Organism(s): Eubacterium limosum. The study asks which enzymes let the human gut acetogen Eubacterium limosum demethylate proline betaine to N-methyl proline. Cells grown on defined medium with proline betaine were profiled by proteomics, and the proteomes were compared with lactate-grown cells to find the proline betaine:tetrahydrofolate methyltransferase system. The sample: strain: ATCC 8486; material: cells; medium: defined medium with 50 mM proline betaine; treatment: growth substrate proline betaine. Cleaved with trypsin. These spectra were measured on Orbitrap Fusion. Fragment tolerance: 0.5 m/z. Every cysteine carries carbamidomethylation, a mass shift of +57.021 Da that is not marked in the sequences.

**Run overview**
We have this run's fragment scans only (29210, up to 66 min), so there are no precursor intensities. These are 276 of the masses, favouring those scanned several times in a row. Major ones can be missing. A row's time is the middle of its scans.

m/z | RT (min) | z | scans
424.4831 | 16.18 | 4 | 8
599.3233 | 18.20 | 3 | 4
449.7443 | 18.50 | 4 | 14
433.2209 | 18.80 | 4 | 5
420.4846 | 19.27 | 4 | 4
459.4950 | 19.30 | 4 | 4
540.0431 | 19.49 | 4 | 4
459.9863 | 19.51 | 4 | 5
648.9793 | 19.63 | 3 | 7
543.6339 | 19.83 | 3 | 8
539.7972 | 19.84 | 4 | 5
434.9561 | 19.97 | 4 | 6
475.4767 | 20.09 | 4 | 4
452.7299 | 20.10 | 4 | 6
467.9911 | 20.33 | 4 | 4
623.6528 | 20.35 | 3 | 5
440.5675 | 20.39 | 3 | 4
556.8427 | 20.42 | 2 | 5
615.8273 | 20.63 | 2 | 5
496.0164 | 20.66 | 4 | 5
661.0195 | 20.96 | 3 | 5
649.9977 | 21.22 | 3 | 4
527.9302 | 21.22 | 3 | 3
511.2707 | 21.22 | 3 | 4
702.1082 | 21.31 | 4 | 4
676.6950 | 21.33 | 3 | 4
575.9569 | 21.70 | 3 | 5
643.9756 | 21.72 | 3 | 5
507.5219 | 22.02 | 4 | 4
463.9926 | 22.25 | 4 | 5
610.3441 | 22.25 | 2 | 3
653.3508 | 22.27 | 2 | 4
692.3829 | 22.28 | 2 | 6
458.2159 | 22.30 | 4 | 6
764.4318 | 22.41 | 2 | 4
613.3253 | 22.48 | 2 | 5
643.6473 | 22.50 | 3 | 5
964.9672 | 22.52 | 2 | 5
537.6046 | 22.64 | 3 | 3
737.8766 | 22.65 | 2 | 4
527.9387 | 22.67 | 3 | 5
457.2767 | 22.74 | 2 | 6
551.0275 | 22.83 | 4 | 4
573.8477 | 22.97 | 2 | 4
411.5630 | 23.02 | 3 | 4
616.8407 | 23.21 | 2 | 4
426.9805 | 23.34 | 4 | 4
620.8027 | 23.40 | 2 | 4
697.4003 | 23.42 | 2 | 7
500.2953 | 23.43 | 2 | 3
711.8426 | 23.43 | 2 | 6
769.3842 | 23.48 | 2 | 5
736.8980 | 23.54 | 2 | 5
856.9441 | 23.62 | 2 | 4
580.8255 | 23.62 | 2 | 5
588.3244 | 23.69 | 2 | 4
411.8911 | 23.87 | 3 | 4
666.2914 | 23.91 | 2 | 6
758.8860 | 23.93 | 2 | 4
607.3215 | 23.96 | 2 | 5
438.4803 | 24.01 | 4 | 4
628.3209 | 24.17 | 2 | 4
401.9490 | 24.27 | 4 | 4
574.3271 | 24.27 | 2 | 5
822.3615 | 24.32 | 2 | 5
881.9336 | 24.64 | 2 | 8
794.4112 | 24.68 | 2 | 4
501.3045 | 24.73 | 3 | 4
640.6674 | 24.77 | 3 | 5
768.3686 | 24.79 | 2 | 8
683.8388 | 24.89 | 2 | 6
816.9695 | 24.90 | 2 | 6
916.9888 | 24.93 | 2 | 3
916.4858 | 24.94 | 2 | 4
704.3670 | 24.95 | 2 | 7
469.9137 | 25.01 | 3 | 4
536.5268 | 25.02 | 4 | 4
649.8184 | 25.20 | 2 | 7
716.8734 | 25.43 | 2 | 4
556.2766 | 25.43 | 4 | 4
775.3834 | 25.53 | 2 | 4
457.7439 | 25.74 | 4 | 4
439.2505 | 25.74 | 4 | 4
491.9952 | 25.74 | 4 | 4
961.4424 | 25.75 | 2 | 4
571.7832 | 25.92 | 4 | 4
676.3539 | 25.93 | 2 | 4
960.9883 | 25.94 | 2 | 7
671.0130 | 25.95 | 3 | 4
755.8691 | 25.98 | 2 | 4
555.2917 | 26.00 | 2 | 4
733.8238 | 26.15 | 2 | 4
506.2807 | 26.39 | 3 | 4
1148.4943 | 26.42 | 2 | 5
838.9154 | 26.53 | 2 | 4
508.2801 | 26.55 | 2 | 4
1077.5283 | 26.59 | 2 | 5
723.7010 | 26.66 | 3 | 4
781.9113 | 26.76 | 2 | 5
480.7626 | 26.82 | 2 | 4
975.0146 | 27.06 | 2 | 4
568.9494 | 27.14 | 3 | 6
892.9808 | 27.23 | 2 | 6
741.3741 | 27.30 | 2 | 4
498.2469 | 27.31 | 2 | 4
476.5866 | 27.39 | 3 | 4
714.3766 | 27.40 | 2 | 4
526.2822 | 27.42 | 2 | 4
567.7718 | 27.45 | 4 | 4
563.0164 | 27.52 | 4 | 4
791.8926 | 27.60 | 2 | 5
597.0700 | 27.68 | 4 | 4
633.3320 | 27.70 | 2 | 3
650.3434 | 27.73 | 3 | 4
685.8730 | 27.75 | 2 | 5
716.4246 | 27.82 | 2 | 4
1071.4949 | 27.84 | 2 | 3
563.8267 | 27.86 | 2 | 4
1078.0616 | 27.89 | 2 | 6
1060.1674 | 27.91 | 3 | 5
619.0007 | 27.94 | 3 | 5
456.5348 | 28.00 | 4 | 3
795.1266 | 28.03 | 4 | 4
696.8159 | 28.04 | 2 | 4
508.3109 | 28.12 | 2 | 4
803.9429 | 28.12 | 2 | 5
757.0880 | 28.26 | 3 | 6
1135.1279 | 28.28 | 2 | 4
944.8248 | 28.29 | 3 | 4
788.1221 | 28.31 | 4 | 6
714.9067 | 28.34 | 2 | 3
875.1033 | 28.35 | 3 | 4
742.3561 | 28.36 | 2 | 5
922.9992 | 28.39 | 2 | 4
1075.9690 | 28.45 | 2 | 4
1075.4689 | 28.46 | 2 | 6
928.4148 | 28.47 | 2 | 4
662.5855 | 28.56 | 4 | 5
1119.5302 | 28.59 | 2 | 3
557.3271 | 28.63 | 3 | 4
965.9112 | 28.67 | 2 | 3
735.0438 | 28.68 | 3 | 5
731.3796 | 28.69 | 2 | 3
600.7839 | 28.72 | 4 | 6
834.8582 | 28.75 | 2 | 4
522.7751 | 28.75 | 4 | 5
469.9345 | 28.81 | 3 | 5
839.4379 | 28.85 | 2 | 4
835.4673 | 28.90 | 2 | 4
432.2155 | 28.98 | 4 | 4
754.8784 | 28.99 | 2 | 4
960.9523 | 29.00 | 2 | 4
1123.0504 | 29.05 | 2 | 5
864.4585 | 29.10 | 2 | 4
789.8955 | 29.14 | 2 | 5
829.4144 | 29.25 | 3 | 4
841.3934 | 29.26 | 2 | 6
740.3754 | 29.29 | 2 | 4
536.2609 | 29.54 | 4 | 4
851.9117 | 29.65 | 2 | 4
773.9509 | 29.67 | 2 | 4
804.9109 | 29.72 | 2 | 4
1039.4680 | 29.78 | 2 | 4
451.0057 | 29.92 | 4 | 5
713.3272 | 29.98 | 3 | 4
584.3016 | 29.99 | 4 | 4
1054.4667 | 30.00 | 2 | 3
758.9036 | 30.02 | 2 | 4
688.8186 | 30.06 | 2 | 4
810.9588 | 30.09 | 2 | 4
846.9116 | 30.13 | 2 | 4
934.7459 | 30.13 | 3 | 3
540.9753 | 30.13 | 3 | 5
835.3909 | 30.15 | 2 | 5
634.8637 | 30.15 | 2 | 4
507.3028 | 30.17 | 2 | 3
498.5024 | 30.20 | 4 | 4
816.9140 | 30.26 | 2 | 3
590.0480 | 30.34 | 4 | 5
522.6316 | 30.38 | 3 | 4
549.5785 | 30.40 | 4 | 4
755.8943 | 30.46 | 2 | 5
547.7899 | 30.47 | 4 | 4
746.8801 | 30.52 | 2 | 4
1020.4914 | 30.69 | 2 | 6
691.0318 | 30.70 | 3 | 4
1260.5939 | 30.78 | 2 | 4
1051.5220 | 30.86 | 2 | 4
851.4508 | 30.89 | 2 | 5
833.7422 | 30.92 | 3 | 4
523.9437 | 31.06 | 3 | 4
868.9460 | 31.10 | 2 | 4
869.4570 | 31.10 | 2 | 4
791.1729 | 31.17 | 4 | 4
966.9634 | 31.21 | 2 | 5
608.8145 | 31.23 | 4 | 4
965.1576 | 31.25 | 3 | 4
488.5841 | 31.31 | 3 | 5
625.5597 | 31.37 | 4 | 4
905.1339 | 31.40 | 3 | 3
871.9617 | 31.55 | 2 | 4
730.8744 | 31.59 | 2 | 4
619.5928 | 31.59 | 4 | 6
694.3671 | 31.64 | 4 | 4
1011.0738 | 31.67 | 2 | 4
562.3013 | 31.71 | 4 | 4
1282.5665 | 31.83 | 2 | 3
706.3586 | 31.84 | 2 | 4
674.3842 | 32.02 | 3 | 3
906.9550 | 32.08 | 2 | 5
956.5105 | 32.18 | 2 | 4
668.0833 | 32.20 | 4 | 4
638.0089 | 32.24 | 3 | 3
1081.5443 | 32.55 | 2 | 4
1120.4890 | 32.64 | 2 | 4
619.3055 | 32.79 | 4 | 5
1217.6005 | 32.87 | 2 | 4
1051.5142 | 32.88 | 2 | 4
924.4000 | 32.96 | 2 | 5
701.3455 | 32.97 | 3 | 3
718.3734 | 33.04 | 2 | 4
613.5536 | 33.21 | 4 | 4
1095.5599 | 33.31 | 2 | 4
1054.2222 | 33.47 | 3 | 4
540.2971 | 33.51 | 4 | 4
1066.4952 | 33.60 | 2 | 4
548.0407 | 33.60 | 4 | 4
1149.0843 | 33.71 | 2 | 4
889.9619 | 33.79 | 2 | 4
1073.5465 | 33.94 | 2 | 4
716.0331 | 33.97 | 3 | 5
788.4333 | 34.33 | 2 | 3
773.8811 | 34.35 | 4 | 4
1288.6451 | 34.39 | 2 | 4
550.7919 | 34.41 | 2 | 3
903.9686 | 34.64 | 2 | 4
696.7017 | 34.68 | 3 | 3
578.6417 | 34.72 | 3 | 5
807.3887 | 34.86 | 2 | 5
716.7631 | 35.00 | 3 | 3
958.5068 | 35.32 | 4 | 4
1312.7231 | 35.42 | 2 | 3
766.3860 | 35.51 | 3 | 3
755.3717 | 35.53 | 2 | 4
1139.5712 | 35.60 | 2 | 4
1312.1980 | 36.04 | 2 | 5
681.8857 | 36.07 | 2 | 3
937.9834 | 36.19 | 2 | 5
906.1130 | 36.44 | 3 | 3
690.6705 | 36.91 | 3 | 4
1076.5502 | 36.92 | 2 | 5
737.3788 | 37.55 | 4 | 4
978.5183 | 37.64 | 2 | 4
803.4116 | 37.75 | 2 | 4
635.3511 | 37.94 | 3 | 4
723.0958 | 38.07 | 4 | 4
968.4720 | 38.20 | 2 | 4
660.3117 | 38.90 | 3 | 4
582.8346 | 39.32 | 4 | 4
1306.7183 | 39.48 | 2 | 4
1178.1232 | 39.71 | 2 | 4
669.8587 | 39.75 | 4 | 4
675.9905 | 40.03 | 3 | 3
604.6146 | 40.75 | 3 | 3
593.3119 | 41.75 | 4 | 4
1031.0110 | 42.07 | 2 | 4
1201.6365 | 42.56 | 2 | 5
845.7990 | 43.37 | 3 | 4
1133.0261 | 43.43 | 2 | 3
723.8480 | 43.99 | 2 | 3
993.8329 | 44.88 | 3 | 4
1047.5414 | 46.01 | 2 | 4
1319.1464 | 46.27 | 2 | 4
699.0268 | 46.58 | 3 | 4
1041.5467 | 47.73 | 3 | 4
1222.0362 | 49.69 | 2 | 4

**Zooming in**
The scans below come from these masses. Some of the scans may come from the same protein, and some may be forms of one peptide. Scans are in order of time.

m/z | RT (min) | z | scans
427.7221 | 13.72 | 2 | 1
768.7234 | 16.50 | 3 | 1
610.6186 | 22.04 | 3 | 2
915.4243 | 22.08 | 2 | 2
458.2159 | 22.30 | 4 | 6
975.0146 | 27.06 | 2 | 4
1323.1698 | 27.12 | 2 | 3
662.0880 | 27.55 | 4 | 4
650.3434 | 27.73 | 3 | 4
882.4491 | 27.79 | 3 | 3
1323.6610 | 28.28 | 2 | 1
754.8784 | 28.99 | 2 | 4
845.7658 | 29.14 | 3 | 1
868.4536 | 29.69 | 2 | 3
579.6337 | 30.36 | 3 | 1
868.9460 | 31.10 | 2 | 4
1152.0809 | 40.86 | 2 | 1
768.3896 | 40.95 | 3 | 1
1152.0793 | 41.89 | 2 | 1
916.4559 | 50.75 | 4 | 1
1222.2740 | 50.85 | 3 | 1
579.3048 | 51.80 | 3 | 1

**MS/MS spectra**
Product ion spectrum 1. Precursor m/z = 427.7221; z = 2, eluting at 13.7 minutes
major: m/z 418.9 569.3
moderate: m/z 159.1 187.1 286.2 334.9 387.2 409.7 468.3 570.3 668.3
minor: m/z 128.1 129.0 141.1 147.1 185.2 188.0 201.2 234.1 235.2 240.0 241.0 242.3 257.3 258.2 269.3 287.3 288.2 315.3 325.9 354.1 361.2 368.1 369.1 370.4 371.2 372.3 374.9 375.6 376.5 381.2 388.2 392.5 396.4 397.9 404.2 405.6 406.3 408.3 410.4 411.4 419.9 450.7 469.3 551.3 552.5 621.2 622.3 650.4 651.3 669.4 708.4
Interpreted peaks: 147.1 y1, 234.1 y2, 371.2 y3, 468.3 y4, 569.3 y5, 668.3 y6, 334.9 y6++, 370.4 y7++, 187.1 b2, 286.2 b3, 387.2 b4, 708.4 b7, 551.3 y5-H2O, 650.4 y6-H2O, 159.1 a2, 258.2 a3, 418.9 prec-H2O++, 372.3 y3 13C, 388.2 b4 13C, 469.3 y4 13C, 552.5 y5-H2O 13C, 570.3 y5 13C, 651.3 y6-H2O 13C, 669.4 y6 13C
Peptide candidates:
1. DAVTPHSK (firm, 99%)

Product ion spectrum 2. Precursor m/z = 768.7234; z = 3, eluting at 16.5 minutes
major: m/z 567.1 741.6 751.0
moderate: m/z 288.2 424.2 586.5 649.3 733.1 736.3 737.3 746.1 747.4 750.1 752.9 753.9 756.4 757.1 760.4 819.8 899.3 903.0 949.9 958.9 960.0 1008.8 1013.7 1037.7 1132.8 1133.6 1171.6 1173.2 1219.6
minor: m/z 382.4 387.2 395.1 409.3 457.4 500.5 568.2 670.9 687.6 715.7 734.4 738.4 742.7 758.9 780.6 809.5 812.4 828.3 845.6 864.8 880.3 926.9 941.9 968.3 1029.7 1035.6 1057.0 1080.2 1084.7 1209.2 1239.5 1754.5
Interpreted peaks: 288.2 y2, 387.2 y3, 500.5 y4, 1035.6 y8, 1132.8 y9, 567.1 y9++, 1219.6 y10, 424.2 b3, 1084.7 b10, 1171.6 b11, 586.5 b11++, 809.5 b15++, 958.9 b17++, 1008.8 b18++, 756.4 y6-NH3, 757.1 b14-H2O++, 949.9 b17-H2O++, 1133.6 y9 13C
Peptide candidates:
1. FIYGTTGACLSPFDSWLVLR via the M+1 peak (good, 90%)

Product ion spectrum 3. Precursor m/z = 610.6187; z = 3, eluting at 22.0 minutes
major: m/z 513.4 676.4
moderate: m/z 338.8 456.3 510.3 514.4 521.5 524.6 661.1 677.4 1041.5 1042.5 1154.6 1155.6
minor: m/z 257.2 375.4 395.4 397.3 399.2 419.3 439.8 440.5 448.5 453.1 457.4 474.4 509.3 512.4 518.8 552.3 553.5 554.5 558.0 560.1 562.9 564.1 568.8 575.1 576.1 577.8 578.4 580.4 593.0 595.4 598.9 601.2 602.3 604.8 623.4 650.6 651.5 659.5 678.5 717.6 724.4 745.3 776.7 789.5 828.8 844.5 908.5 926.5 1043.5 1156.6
Interpreted peaks: 399.2 y3, 456.3 y4, 513.4 y5, 257.2 y5++, 676.4 y6, 338.8 y6++, 789.5 y7, 395.4 y7++, 453.1 y8++, 661.1 y12++, 717.6 y13++, 524.6 y14+++, 397.3 b4, 623.4 b6, 724.4 b7, 926.5 b9, 1041.5 b10, 521.5 b10++, 1154.6 b11, 577.8 b11++, 659.5 b12++, 908.5 b9-H2O, 510.3 b5 or y9++, 457.4 y4 13C, 514.4 y5 13C, 677.4 y6 13C, 1042.5 b10 13C, 1155.6 b11 13C
Peptide candidates:
1. SGDHIITSDDLYGGSHR (firm, 99%)

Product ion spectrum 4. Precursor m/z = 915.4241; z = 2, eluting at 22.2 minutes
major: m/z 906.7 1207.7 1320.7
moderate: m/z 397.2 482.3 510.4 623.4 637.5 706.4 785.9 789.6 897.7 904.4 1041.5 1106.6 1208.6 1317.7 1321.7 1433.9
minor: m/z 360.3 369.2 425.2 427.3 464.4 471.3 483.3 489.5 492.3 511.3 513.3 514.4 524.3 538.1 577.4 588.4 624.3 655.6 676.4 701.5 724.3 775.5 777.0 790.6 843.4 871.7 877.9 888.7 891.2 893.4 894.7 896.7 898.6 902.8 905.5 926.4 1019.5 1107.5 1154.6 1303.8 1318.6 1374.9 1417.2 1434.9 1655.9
The same neutral mass as scan 3, at another charge and at about the same time. Shared peaks include that scan's b4, b6, b9, b10, b11, y5, y6 and y7.
Interpreted peaks: 513.3 y5, 676.4 y6, 789.6 y7, 904.4 y8, 1019.5 y9, 1106.6 y10, 1207.7 y11, 1320.7 y12, 1433.9 y13, 785.9 y14++, 843.4 y15++, 397.2 b4, 623.4 b6, 926.4 b9, 1041.5 b10, 1154.6 b11, 1317.7 b12, 1374.9 b13, 1655.9 b16, 1303.8 y12-NH3, 777.0 y14-H2O++, 492.3 b5-H2O, 706.4 b7-H2O, 369.2 a4, 482.3 a5, 510.4 b5 or y9++, 906.7 prec-H2O++, 624.3 b6 13C, 790.6 y7 13C, 905.5 y8 13C, 1107.5 y10 13C, 1208.6 y11 13C, 1318.6 b12 13C, 1321.7 y12 13C, 1434.9 y13 13C
Peptide candidates:
1. SGDHIITSDDLYGGSHR (firm, 99%)

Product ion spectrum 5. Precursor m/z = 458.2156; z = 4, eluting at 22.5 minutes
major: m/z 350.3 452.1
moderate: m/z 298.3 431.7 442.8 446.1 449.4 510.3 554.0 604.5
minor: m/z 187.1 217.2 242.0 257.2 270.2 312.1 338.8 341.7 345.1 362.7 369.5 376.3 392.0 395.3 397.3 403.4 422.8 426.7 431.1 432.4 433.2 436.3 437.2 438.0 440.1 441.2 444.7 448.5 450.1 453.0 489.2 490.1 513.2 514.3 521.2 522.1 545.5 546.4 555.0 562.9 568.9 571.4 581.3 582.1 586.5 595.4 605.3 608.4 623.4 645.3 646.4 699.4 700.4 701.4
Same neutral mass as scan 3, in a different charge state. Recurring here: scan 3's b6, y5 and y6++.
Interpreted peaks: 513.2 y5, 338.8 y6++, 554.0 y10++, 604.5 y11++, 403.4 y11+++, 562.9 y15+++, 623.4 b6, 510.3 y9++ or b5, 514.3 y5 13C
Peptide candidates:
1. SGDHIITSDDLYGGSHR (firm, 99%)

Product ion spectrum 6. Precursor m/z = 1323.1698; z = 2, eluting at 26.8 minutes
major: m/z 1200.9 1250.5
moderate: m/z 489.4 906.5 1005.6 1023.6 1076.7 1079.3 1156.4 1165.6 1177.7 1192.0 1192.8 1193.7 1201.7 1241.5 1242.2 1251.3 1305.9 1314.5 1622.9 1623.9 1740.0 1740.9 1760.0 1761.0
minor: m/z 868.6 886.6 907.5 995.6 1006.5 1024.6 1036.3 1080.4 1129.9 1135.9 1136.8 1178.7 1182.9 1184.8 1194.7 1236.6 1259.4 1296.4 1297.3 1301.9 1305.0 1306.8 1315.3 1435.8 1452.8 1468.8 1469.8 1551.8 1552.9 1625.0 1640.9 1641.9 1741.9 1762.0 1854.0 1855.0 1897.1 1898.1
Interpreted peaks: 489.4 y5, 906.5 y9, 1076.7 y11, 1177.7 y12, 1452.8 y14, 1622.9 y16, 1760.0 y17, 1897.1 y18, 1036.3 y20++, 886.6 b8, 1023.6 b9, 1193.7 b11, 1468.8 b13, 1640.9 b15, 1740.0 b16, 1854.0 b17, 1079.3 b20++, 1129.9 b21++, 1200.9 b23++, 1250.5 b24++, 1435.8 y14-NH3, 868.6 b8-H2O, 1551.8 b14-H2O, 995.6 a9, 1005.6 y10 or b9-H2O, 1314.5 prec-H2O++, 907.5 y9 13C, 1024.6 b9 13C, 1178.7 y12 13C, 1194.7 b11 13C, 1469.8 b13 13C, 1552.9 b14-H2O 13C, 1623.9 y16 13C, 1641.9 b15 13C, 1740.9 b16 13C, 1761.0 y17 13C, 1855.0 b17 13C, 1898.1 y18 13C
Peptide candidates:
1. LFNSISSHHGLQFTAVNTSDTAAVK (firm, 99%)

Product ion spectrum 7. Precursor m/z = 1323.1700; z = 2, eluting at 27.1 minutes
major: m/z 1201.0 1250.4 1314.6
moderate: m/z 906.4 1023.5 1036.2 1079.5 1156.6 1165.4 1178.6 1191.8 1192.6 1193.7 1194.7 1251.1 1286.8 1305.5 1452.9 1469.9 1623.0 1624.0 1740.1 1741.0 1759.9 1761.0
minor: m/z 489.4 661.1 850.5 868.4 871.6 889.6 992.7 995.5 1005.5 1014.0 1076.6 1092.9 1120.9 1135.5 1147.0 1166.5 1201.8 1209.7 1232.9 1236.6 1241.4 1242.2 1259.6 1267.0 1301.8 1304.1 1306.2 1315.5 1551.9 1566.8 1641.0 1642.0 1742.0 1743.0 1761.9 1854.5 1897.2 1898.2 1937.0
Same precursor as scan 6 and at about the same time. Shared peaks include scan 6's y5, y9, y11, y14, y16, y17, y18 and y20++.
Interpreted peaks: 489.4 y5, 906.4 y9, 1076.6 y11, 1452.9 y14, 1623.0 y16, 1759.9 y17, 1897.2 y18, 992.7 y19++, 1036.2 y20++, 1092.9 y21++, 1267.0 y24++, 1023.5 b9, 1193.7 b11, 1641.0 b15, 1740.1 b16, 1165.4 b22++, 1201.0 b23++, 1250.4 b24++, 889.6 y9-NH3, 871.6 y17-H2O++, 868.4 b8-H2O, 1551.9 b14-H2O, 1937.0 b18-H2O, 995.5 a9, 1005.5 y10 or b9-H2O, 1314.6 prec-H2O++, 1194.7 b11 13C, 1624.0 y16 13C, 1741.0 b16 13C, 1761.0 y17 13C, 1898.2 y18 13C
Peptide candidates:
1. LFNSISSHHGLQFTAVNTSDTAAVK (firm, 99%)

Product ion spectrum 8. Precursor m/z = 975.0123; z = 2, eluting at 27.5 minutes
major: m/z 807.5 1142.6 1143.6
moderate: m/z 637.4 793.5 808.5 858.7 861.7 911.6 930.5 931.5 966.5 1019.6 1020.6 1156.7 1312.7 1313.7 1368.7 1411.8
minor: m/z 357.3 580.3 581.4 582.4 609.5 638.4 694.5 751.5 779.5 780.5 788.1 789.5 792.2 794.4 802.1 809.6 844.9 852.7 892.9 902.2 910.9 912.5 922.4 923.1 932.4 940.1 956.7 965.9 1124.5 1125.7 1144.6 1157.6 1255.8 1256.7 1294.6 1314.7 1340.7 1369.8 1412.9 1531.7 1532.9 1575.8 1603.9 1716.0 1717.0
Interpreted peaks: 581.4 y5, 793.5 y7, 930.5 y8, 1142.6 y10, 1255.8 y11, 1312.7 y12, 1411.8 y13, 788.1 y14++, 861.7 y15++, 637.4 b5, 694.5 b6, 807.5 b7, 1019.6 b9, 1156.7 b10, 1368.7 b12, 1531.7 b13, 1716.0 b15, 858.7 b15++, 1124.5 y10-H2O, 1294.6 y12-H2O, 357.3 b3-H2O, 789.5 b7-H2O, 609.5 a5, 779.5 a7, 1340.7 a12, 902.2 b16++ or y16-H2O++, 582.4 y5 13C, 638.4 b5 13C, 794.4 y7 13C, 808.5 b7 13C, 931.5 y8 13C, 1020.6 b9 13C, 1143.6 y10 13C, 1157.6 b10 13C, 1313.7 y12 13C, 1369.8 b12 13C, 1412.9 y13 13C, 1532.9 b13 13C, 1717.0 b15 13C
Peptide candidates:
1. KVFYVGLPDHPDYALSK (firm, 99%)

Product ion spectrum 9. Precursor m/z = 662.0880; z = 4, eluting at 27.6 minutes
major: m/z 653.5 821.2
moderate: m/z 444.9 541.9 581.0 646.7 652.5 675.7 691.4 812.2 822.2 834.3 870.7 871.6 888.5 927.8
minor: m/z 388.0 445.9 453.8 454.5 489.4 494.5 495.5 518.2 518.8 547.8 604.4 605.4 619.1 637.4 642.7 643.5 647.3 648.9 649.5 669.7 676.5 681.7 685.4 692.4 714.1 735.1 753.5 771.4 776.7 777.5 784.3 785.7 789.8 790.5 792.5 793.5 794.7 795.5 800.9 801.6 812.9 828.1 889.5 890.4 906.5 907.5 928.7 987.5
Interpreted peaks: 489.4 y5, 604.4 y6, 691.4 y7, 792.5 y8, 906.5 y9, 821.2 b15++, 870.7 b16++, 927.8 b17++, 888.5 y9-H2O, 987.5 y10-H2O, 652.5 b12-H2O++ or b18+++, 812.2 y16++ or b15-H2O++, 605.4 y6 13C, 692.4 y7 13C, 793.5 y8 13C, 889.5 y9-H2O 13C, 907.5 y9 13C
Peptide candidates:
1. LFNSISSHHGLQFTAVNTSDTAAVK (firm, 99%)

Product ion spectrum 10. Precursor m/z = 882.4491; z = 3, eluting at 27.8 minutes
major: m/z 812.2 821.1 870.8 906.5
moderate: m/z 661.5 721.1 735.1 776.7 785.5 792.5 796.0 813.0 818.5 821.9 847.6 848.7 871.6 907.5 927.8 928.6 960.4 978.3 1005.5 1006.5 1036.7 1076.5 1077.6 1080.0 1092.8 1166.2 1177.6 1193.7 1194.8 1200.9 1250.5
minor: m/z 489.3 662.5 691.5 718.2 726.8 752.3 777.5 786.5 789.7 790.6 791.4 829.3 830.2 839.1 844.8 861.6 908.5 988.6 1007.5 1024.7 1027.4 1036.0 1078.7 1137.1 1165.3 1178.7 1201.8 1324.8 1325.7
The same neutral mass as scan 7, at another charge. Recurring here: that scan's b22++, b23++, b24++, y5, y9, y11, y20++ and y21++.
Interpreted peaks: 489.3 y5, 691.5 y7, 792.5 y8, 906.5 y9, 1005.5 y10, 1076.5 y11, 1177.6 y12, 1324.8 y13, 726.8 y14++, 812.2 y16++, 1036.0 y20++, 1092.8 y21++, 796.0 y23+++, 661.5 b12++, 735.1 b13++, 785.5 b14++, 821.1 b15++, 870.8 b16++, 927.8 b17++, 978.3 b18++, 1165.3 b22++, 1200.9 b23++, 1250.5 b24++, 861.6 b16-H2O++, 907.5 y9 13C, 1006.5 y10 13C, 1077.6 y11 13C, 1178.7 y12 13C
Peptide candidates:
1. LFNSISSHHGLQFTAVNTSDTAAVK (firm, 99%)

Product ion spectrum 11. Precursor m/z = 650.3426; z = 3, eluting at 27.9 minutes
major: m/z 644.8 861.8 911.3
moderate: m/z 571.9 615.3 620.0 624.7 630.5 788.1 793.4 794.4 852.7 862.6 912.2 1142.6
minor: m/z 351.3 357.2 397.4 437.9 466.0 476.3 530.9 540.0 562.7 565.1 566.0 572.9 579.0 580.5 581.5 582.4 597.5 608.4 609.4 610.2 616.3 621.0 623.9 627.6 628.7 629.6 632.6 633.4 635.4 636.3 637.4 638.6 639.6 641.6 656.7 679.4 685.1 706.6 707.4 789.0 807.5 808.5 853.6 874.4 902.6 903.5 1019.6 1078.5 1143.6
The same neutral mass as scan 8, at another charge and at about the same time. Recurring here: scan 8's b5, b7, b9, y7, y10, y14++ and y15++.
Interpreted peaks: 793.4 y7, 397.4 y7++, 466.0 y8++, 1142.6 y10, 571.9 y10++, 628.7 y11++, 706.6 y13++, 788.1 y14++, 861.8 y15++, 911.3 y16++, 637.4 b5, 807.5 b7, 1019.6 b9, 579.0 b10++, 627.6 b11++, 685.1 b12++, 679.4 y6-NH3, 852.7 y15-H2O++, 357.2 b3-H2O, 609.4 a5, 644.8 prec-H2O+++, 794.4 y7 13C, 808.5 b7 13C, 1143.6 y10 13C
Peptide candidates:
1. KVFYVGLPDHPDYALSK (firm, 99%)

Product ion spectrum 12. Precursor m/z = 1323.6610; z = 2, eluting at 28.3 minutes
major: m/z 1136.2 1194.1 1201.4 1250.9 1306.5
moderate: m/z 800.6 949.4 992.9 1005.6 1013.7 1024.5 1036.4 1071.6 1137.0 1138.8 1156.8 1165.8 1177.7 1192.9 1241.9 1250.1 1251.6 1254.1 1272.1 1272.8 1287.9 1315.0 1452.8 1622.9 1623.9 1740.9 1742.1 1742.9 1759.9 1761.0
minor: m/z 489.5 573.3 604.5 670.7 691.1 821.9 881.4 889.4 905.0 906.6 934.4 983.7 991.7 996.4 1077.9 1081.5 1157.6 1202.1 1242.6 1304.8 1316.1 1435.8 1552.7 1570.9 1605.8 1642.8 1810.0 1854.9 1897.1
Relative to scan 10, the neutral mass is about 0.98 Da heavier. Shared peaks include scan 10's b22++, b23++, b24++, y9 and y10.
Interpreted peaks: 604.5 y6, 906.6 y9, 1005.6 y10, 1452.8 y14, 1622.9 y16, 1759.9 y17, 1897.1 y18, 1136.2 y22++, 1024.5 b9, 1081.5 b10, 1570.9 b14, 1740.9 b16, 1854.9 b17, 1165.8 b22++, 1201.4 b23++, 1250.9 b24++, 889.4 y9-NH3, 1435.8 y14-NH3, 983.7 y19-H2O++, 1552.7 b14-H2O, 1177.7 y12 or b11-NH3, 1315.0 prec-H2O++, 1623.9 y16 13C, 1761.0 y17 13C
Peptide candidates:
1. LFN(deam)SISSHHGLQFTAVNTSDTAAVK (fair, 75%)

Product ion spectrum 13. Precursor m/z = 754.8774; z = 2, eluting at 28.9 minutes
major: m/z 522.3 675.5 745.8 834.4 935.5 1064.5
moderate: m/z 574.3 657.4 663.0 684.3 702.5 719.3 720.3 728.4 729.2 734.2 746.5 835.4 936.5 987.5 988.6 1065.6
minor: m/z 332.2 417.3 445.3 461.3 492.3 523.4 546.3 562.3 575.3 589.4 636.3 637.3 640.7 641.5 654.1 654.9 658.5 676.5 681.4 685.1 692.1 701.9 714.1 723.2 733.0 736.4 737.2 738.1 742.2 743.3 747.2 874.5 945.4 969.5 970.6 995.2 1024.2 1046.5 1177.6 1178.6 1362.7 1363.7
Interpreted peaks: 522.3 y4, 636.3 y5, 737.2 y6, 834.4 y7, 935.5 y8, 1064.5 y9, 1177.6 y10, 589.4 y10++, 663.0 y11++, 332.2 b3, 445.3 b4, 574.3 b5, 675.5 b6, 987.5 b9, 1362.7 b12, 1046.5 y9-H2O, 657.4 b6-H2O, 969.5 b9-H2O, 970.6 b9-NH3, 417.3 a4, 546.3 a5, 719.3 y6-H2O or y12++, 745.8 prec-H2O++, 523.4 y4 13C, 575.3 b5 13C, 637.3 y5 13C, 658.5 b6-H2O 13C, 676.5 b6 13C, 835.4 y7 13C, 936.5 y8 13C, 988.6 b9 13C, 1065.6 y9 13C, 1178.6 y10 13C, 1363.7 b12 13C
Peptide candidates:
1. AIFIETPTNPM(ox)MK (tentative, 50%)
2. AIFIETPTNPMM(ox)K (tentative, 45%)
Localization is not certain.

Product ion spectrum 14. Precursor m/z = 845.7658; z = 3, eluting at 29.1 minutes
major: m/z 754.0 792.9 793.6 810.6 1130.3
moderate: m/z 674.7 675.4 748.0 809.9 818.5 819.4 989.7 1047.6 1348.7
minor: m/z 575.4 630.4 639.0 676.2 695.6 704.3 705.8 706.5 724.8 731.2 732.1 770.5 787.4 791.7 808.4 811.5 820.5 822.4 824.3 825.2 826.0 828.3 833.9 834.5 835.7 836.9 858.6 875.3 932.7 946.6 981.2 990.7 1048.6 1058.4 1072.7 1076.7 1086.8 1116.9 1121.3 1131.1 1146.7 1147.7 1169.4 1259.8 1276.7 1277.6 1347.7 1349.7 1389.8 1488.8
Interpreted peaks: 575.4 y5, 818.5 y7, 946.6 y8, 1047.6 y9, 1146.7 y10, 1259.8 y11, 824.3 y15++, 875.3 y16++, 932.7 y17++, 989.7 y18++, 1058.4 y19++, 705.8 y19+++, 1086.8 y20++, 724.8 y20+++, 1130.3 y21++, 754.0 y21+++, 787.4 b7, 1072.7 b10, 1276.7 b12, 639.0 b12++, 1488.8 b14, 1116.9 b21++, 1048.6 y9 13C, 1147.7 y10 13C, 1277.6 b12 13C
Peptide candidates:
1. YLSGHNDTLAGFLVTKNEALSER (firm, 99%)

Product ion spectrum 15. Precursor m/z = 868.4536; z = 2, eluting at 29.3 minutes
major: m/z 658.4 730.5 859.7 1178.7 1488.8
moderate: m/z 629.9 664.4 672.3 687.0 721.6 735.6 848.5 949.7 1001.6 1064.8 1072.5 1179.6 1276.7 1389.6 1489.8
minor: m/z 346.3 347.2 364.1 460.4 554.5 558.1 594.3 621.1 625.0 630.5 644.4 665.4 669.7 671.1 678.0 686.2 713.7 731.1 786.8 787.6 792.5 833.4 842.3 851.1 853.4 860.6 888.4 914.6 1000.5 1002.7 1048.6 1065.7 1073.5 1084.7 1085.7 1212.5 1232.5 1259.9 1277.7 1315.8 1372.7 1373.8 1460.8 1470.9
Relative to scan 14, the neutral mass is about 799.38 Da lighter. Shared peaks include scan 14's b7, b10, b12 and b14. Shifted by that mass, divided by the ion's charge: that scan's y10 to 347.2 (y3 here), y11 to 460.4 (y4 here), y19++ to 658.4 (y12++ here), y20++ to 687.0 (y13++ here), y21++ to 730.5 (y14++ here).
Interpreted peaks: 347.2 y3, 460.4 y4, 664.4 y6, 735.6 y7, 848.5 y8, 949.7 y9, 1064.8 y10, 1178.7 y11, 1315.8 y12, 658.4 y12++, 687.0 y13++, 730.5 y14++, 364.1 b3, 558.1 b5, 672.3 b6, 787.6 b7, 888.4 b8, 1001.6 b9, 1072.5 b10, 1276.7 b12, 1389.6 b13, 1488.8 b14, 678.0 y13-H2O++, 721.6 y14-H2O++, 346.3 b3-H2O, 1470.9 b14-H2O, 644.4 a6, 1460.8 a14, 859.7 prec-H2O++, 665.4 y6 13C, 1002.7 b9 13C, 1065.7 y10 13C, 1073.5 b10 13C, 1179.6 y11 13C, 1277.7 b12 13C, 1489.8 b14 13C
Peptide candidates:
1. YLSGHNDTLAGFLVTK (firm, 99%)

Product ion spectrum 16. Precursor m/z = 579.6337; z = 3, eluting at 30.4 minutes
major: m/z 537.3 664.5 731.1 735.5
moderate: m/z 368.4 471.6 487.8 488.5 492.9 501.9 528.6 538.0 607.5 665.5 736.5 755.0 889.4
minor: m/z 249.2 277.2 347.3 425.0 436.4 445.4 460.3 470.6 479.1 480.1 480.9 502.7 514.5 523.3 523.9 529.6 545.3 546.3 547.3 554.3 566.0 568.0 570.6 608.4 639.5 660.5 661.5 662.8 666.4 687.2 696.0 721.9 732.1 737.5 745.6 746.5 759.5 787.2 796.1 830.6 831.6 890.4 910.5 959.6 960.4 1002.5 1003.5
Against scan 15, this peptide measures about 0.99 Da heavier. Recurring here: scan 15's y3, y4, y6 and y7.
Interpreted peaks: 347.3 y3, 460.3 y4, 607.5 y5, 664.5 y6, 735.5 y7, 368.4 y7++, 425.0 y8++, 731.1 y14++, 487.8 y14+++, 277.2 b2, 889.4 b8, 445.4 b8++, 1002.5 b9, 501.9 b9++, 537.3 b10++, 566.0 b11++, 639.5 b12++, 696.0 b13++, 745.6 b14++, 796.1 b15++, 830.6 y8-H2O, 831.6 y8-NH3, 523.9 y10-H2O++, 721.9 y14-H2O++, 492.9 b9-H2O++, 249.2 a2, 608.4 y5 13C, 665.5 y6 13C, 736.5 y7 13C, 890.4 b8 13C, 1003.5 b9 13C
Peptide candidates:
1. YLSGHN(deam)DTLAGFLVTK (good, 90%)

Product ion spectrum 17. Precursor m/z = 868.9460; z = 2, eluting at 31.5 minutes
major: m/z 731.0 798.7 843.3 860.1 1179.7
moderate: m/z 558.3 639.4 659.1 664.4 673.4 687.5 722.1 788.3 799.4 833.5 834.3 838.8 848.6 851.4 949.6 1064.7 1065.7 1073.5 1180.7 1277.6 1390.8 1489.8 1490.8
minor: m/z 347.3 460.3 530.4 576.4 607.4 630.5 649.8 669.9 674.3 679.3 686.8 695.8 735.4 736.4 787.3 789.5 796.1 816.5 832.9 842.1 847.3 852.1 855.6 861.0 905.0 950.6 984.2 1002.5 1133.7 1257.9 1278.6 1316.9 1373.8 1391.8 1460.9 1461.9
The same neutral mass as scan 16, in a different charge state. The peaks in common include scan 16's b13++, b15++, y3, y4, y5, y6, y7 and y14++.
Interpreted peaks: 347.3 y3, 460.3 y4, 607.4 y5, 664.4 y6, 735.4 y7, 848.6 y8, 949.6 y9, 1064.7 y10, 1179.7 y11, 1316.9 y12, 659.1 y12++, 1373.8 y13, 1460.9 y14, 731.0 y14++, 558.3 b5, 673.4 b6, 788.3 b7, 1002.5 b9, 1073.5 b10, 1277.6 b12, 639.4 b12++, 1390.8 b13, 695.8 b13++, 1489.8 b14, 796.1 b15++, 649.8 y12-H2O++, 722.1 y14-H2O++, 530.4 a5, 860.1 prec-H2O++, 674.3 b6 13C, 736.4 y7 13C, 950.6 y9 13C, 1065.7 y10 13C, 1180.7 y11 13C, 1278.6 b12 13C, 1391.8 b13 13C, 1461.9 y14 13C, 1490.8 b14 13C
Peptide candidates:
1. YLSGHN(deam)DTLAGFLVTK (firm, 99%)

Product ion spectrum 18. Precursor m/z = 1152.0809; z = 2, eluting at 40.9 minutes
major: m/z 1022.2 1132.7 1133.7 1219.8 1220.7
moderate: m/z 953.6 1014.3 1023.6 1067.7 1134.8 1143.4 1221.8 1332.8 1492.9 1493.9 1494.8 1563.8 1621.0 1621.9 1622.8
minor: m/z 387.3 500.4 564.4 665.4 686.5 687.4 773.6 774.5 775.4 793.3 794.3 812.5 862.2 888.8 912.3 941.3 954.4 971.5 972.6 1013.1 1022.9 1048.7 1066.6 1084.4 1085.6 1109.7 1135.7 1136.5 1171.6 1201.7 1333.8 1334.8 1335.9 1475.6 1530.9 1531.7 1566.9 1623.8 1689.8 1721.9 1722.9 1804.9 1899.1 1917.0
Interpreted peaks: 387.3 y3, 500.4 y4, 686.5 y5, 773.6 y6, 1132.7 y9, 1219.8 y10, 1332.8 y11, 1492.9 y12, 1563.8 y13, 1621.0 y14, 1721.9 y15, 912.3 y16++, 1022.2 y18++, 971.5 b9, 1171.6 b11, 1530.9 b14, 1917.0 b17, 1201.7 y10-H2O, 1804.9 y16-H2O, 1013.1 y18-H2O++, 564.4 b5-H2O, 665.4 b6-H2O, 953.6 b9-H2O, 1066.6 b10-H2O, 1899.1 b17-H2O, 1143.4 prec-H2O++, 1220.7 y10 13C, 1333.8 y11 13C, 1493.9 y12 13C, 1621.9 y14 13C, 1722.9 y15 13C
Peptide candidates:
1. FIYGTTGACLSPFDSWLVLR (firm, 99%)

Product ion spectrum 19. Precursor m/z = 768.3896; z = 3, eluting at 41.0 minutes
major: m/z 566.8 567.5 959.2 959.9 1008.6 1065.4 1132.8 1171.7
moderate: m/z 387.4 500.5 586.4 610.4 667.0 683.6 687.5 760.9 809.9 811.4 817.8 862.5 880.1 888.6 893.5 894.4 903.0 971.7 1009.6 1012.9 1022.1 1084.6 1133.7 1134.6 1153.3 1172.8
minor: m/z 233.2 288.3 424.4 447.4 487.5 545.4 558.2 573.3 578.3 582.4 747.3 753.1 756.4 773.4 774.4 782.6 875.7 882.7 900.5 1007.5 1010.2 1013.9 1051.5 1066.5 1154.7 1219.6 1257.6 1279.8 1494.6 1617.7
The same neutral mass as scan 18, at another charge and at about the same time. Recurring here: scan 18's b9, b11, y3, y4, y9 and y18++.
Interpreted peaks: 288.3 y2, 387.4 y3, 500.5 y4, 888.6 y7, 1132.8 y9, 566.8 y9++, 610.4 y10++, 667.0 y11++, 747.3 y12++, 782.6 y13++, 1022.1 y18++, 424.4 b3, 582.4 b5, 683.6 b6, 971.7 b9, 1084.6 b10, 1171.7 b11, 586.4 b11++, 1617.7 b15, 809.9 b15++, 959.2 b17++, 1008.6 b18++, 1065.4 b19++, 893.5 b16-H2O++, 233.2 a2, 773.4 y6 or y13-H2O++, 811.4 y14++ or b8, 1133.7 y9 13C, 1172.8 b11 13C
Peptide candidates:
1. FIYGTTGACLSPFDSWLVLR (firm, 99%)

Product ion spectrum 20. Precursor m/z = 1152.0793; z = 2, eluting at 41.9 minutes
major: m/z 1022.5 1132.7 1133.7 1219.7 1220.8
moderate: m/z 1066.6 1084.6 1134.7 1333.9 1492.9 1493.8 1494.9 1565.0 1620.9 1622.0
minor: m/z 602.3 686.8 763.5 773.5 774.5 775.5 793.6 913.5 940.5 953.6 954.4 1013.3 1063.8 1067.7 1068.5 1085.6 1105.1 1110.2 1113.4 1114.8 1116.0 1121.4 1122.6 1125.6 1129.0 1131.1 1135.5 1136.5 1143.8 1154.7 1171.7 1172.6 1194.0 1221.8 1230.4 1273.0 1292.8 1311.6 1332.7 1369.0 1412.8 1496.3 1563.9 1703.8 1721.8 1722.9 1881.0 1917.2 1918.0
The same neutral mass as scan 19, in a different charge state. Shared peaks include that scan's b10, b11 and y9.
Interpreted peaks: 773.5 y6, 1132.7 y9, 1219.7 y10, 1332.7 y11, 1492.9 y12, 1563.9 y13, 1620.9 y14, 1721.8 y15, 940.5 y17++, 1084.6 b10, 1171.7 b11, 1917.2 b17, 1114.8 y9-H2O, 1703.8 y15-H2O, 1013.3 y18-H2O++, 953.6 b9-H2O, 1066.6 b10-H2O, 1067.7 b10-H2O 13C, 1085.6 b10 13C, 1133.7 y9 13C, 1220.8 y10 13C, 1622.0 y14 13C, 1722.9 y15 13C, 1918.0 b17 13C
Peptide candidates:
1. FIYGTTGACLSPFDSWLVLR (firm, 99%)

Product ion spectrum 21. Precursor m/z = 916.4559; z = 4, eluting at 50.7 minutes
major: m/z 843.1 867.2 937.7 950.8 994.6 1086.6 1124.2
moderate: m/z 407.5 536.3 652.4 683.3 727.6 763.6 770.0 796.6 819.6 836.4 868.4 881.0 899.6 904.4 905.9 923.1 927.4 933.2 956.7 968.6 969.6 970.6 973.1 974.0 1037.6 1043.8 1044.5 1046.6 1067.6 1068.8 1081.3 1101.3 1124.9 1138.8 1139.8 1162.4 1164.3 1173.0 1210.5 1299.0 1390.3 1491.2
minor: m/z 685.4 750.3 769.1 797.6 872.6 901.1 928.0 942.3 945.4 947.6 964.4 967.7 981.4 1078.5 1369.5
Interpreted peaks: 407.5 y3, 536.3 y4, 683.3 y5, 796.6 y6, 867.2 y7, 968.6 y8, 1067.6 y9, 1138.8 y10, 881.0 b16++, 937.7 b17++, 973.1 b18++, 1046.6 b19++, 1162.4 b22++, 1299.0 b25++, 956.7 b28+++, 1491.2 b29++, 1124.2 b32+++, 1173.0 b33+++, 797.6 y6 13C, 868.4 y7 13C, 1068.8 y9 13C, 1139.8 y10 13C
Peptide candidates:
1. EHLEETIASLEHGNEALAFSSGMAAVTALFELFK (good, 90%)

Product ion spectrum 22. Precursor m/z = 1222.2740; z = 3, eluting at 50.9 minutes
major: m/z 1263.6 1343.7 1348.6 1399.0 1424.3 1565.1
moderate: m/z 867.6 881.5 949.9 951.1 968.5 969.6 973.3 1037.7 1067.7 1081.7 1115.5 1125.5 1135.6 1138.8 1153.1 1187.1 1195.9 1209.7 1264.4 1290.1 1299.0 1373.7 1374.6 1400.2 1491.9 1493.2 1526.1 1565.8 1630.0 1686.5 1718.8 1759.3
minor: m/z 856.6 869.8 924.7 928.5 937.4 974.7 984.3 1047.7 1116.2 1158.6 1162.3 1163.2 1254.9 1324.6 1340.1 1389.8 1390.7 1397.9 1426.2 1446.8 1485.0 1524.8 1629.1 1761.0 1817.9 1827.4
Interpreted peaks: 867.6 y7, 968.5 y8, 1067.7 y9, 1138.8 y10, 1209.7 y11, 1485.0 y14, 1718.8 y16, 1389.8 b12, 1446.8 b13, 881.5 b16++, 973.3 b18++, 1263.6 b24++, 1299.0 b25++, 1348.6 b26++, 1399.0 b27++, 1565.1 b30++, 1290.1 b25-H2O++, 1397.9 y13 or y27-H2O++, 1390.7 b12 13C
Peptide candidates:
1. EHLEETIASLEHGN(deam)EALAFSSGMAAVTALFELFK via the M+1 peak (tentative, 55%)
2. EHLEETIASLEHGNEALAFSSGMAAVTALFELFK via the M+2 peak (speculative, 35%)
The extra dalton could be deamidation or an isotope peak.

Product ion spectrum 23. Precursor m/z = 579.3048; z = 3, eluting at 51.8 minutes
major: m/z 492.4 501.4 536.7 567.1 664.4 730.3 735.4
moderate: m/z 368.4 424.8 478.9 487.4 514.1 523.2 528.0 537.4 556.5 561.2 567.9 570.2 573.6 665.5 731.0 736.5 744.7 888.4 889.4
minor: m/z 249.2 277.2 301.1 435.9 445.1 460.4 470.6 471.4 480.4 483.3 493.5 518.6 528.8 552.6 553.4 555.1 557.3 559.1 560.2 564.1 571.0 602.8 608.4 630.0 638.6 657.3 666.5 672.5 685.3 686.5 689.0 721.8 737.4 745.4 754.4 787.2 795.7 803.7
The same neutral mass as scan 15, in a different charge state, but 22 min later. The peaks in common include that scan's b6, b8, y4, y6, y7 and y14++.
Interpreted peaks: 460.4 y4, 664.4 y6, 735.4 y7, 368.4 y7++, 424.8 y8++, 730.3 y14++, 277.2 b2, 672.5 b6, 888.4 b8, 501.4 b9++, 536.7 b10++, 795.7 b15++, 492.4 b9-H2O++, 528.0 b10-H2O++, 630.0 b12-H2O++, 249.2 a2, 787.2 y15++ or b7, 573.6 prec-H2O+++, 665.5 y6 13C, 736.5 y7 13C
Peptide candidates:
1. YLSGHNDTLAGFLVTK (firm, 99%)

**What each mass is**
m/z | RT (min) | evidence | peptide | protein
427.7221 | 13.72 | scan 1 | DAVTPHSK | Cystathionine gamma-synthase (A0AAC9QTQ4)
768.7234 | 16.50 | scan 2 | FIYGTTGACLSPFDSWLVLR via the M+1 peak | Cystathionine gamma-synthase (A0AAC9QTQ4)
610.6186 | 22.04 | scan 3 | SGDHIITSDDLYGGSHR | Cystathionine gamma-synthase (A0AAC9QTQ4)
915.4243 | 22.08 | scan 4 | SGDHIITSDDLYGGSHR | Cystathionine gamma-synthase (A0AAC9QTQ4)
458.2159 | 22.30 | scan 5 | SGDHIITSDDLYGGSHR | Cystathionine gamma-synthase (A0AAC9QTQ4)
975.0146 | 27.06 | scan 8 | KVFYVGLPDHPDYALSK | Cystathionine gamma-synthase (A0AAC9QTQ4)
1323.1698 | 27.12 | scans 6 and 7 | LFNSISSHHGLQFTAVNTSDTAAVK | Cystathionine gamma-synthase (A0AAC9QTQ4)
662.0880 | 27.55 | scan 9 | LFNSISSHHGLQFTAVNTSDTAAVK | Cystathionine gamma-synthase (A0AAC9QTQ4)
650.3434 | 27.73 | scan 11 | KVFYVGLPDHPDYALSK | Cystathionine gamma-synthase (A0AAC9QTQ4)
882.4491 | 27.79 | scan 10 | LFNSISSHHGLQFTAVNTSDTAAVK | Cystathionine gamma-synthase (A0AAC9QTQ4)
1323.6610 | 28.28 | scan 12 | LFN(deam)SISSHHGLQFTAVNTSDTAAVK (uncertain) | Cystathionine gamma-synthase (A0AAC9QTQ4), if the peptide is right
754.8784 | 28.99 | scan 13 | AIFIETPTNPM(ox)MK (site uncertain) | Cystathionine gamma-synthase (A0AAC9QTQ4)
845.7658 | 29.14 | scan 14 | YLSGHNDTLAGFLVTKNEALSER | Cystathionine gamma-synthase (A0AAC9QTQ4)
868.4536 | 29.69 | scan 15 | YLSGHNDTLAGFLVTK | Cystathionine gamma-synthase (A0AAC9QTQ4)
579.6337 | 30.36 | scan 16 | YLSGHN(deam)DTLAGFLVTK | Cystathionine gamma-synthase (A0AAC9QTQ4)
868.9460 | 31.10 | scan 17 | YLSGHN(deam)DTLAGFLVTK | Cystathionine gamma-synthase (A0AAC9QTQ4)
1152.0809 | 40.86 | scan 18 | FIYGTTGACLSPFDSWLVLR | Cystathionine gamma-synthase (A0AAC9QTQ4)
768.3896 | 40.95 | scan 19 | FIYGTTGACLSPFDSWLVLR | Cystathionine gamma-synthase (A0AAC9QTQ4)
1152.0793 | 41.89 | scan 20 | FIYGTTGACLSPFDSWLVLR | Cystathionine gamma-synthase (A0AAC9QTQ4)
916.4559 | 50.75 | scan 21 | EHLEETIASLEHGNEALAFSSGMAAVTALFELFK | Cystathionine gamma-synthase (A0AAC9QTQ4)
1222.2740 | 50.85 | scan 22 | EHLEETIASLEHGN(deam)EALAFSSGMAAVTALFELFK via the M+1 peak (uncertain) | Cystathionine gamma-synthase (A0AAC9QTQ4)
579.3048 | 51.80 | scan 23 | YLSGHNDTLAGFLVTK | Cystathionine gamma-synthase (A0AAC9QTQ4)

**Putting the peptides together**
- Scans 1, 2, 3, 4, 5, 6, 7, 8, 9, 10, 11, 13, 14, 15, 16, 17, 18, 19, 20, 21, 22 and 23: 9 peptides of Cystathionine gamma-synthase (B2M23_08265, A0AAC9QTQ4). These scans cover residues 53-149, 196-218, 221-240 and 271-287 of its 377 residues. Scan 12 may belong here too.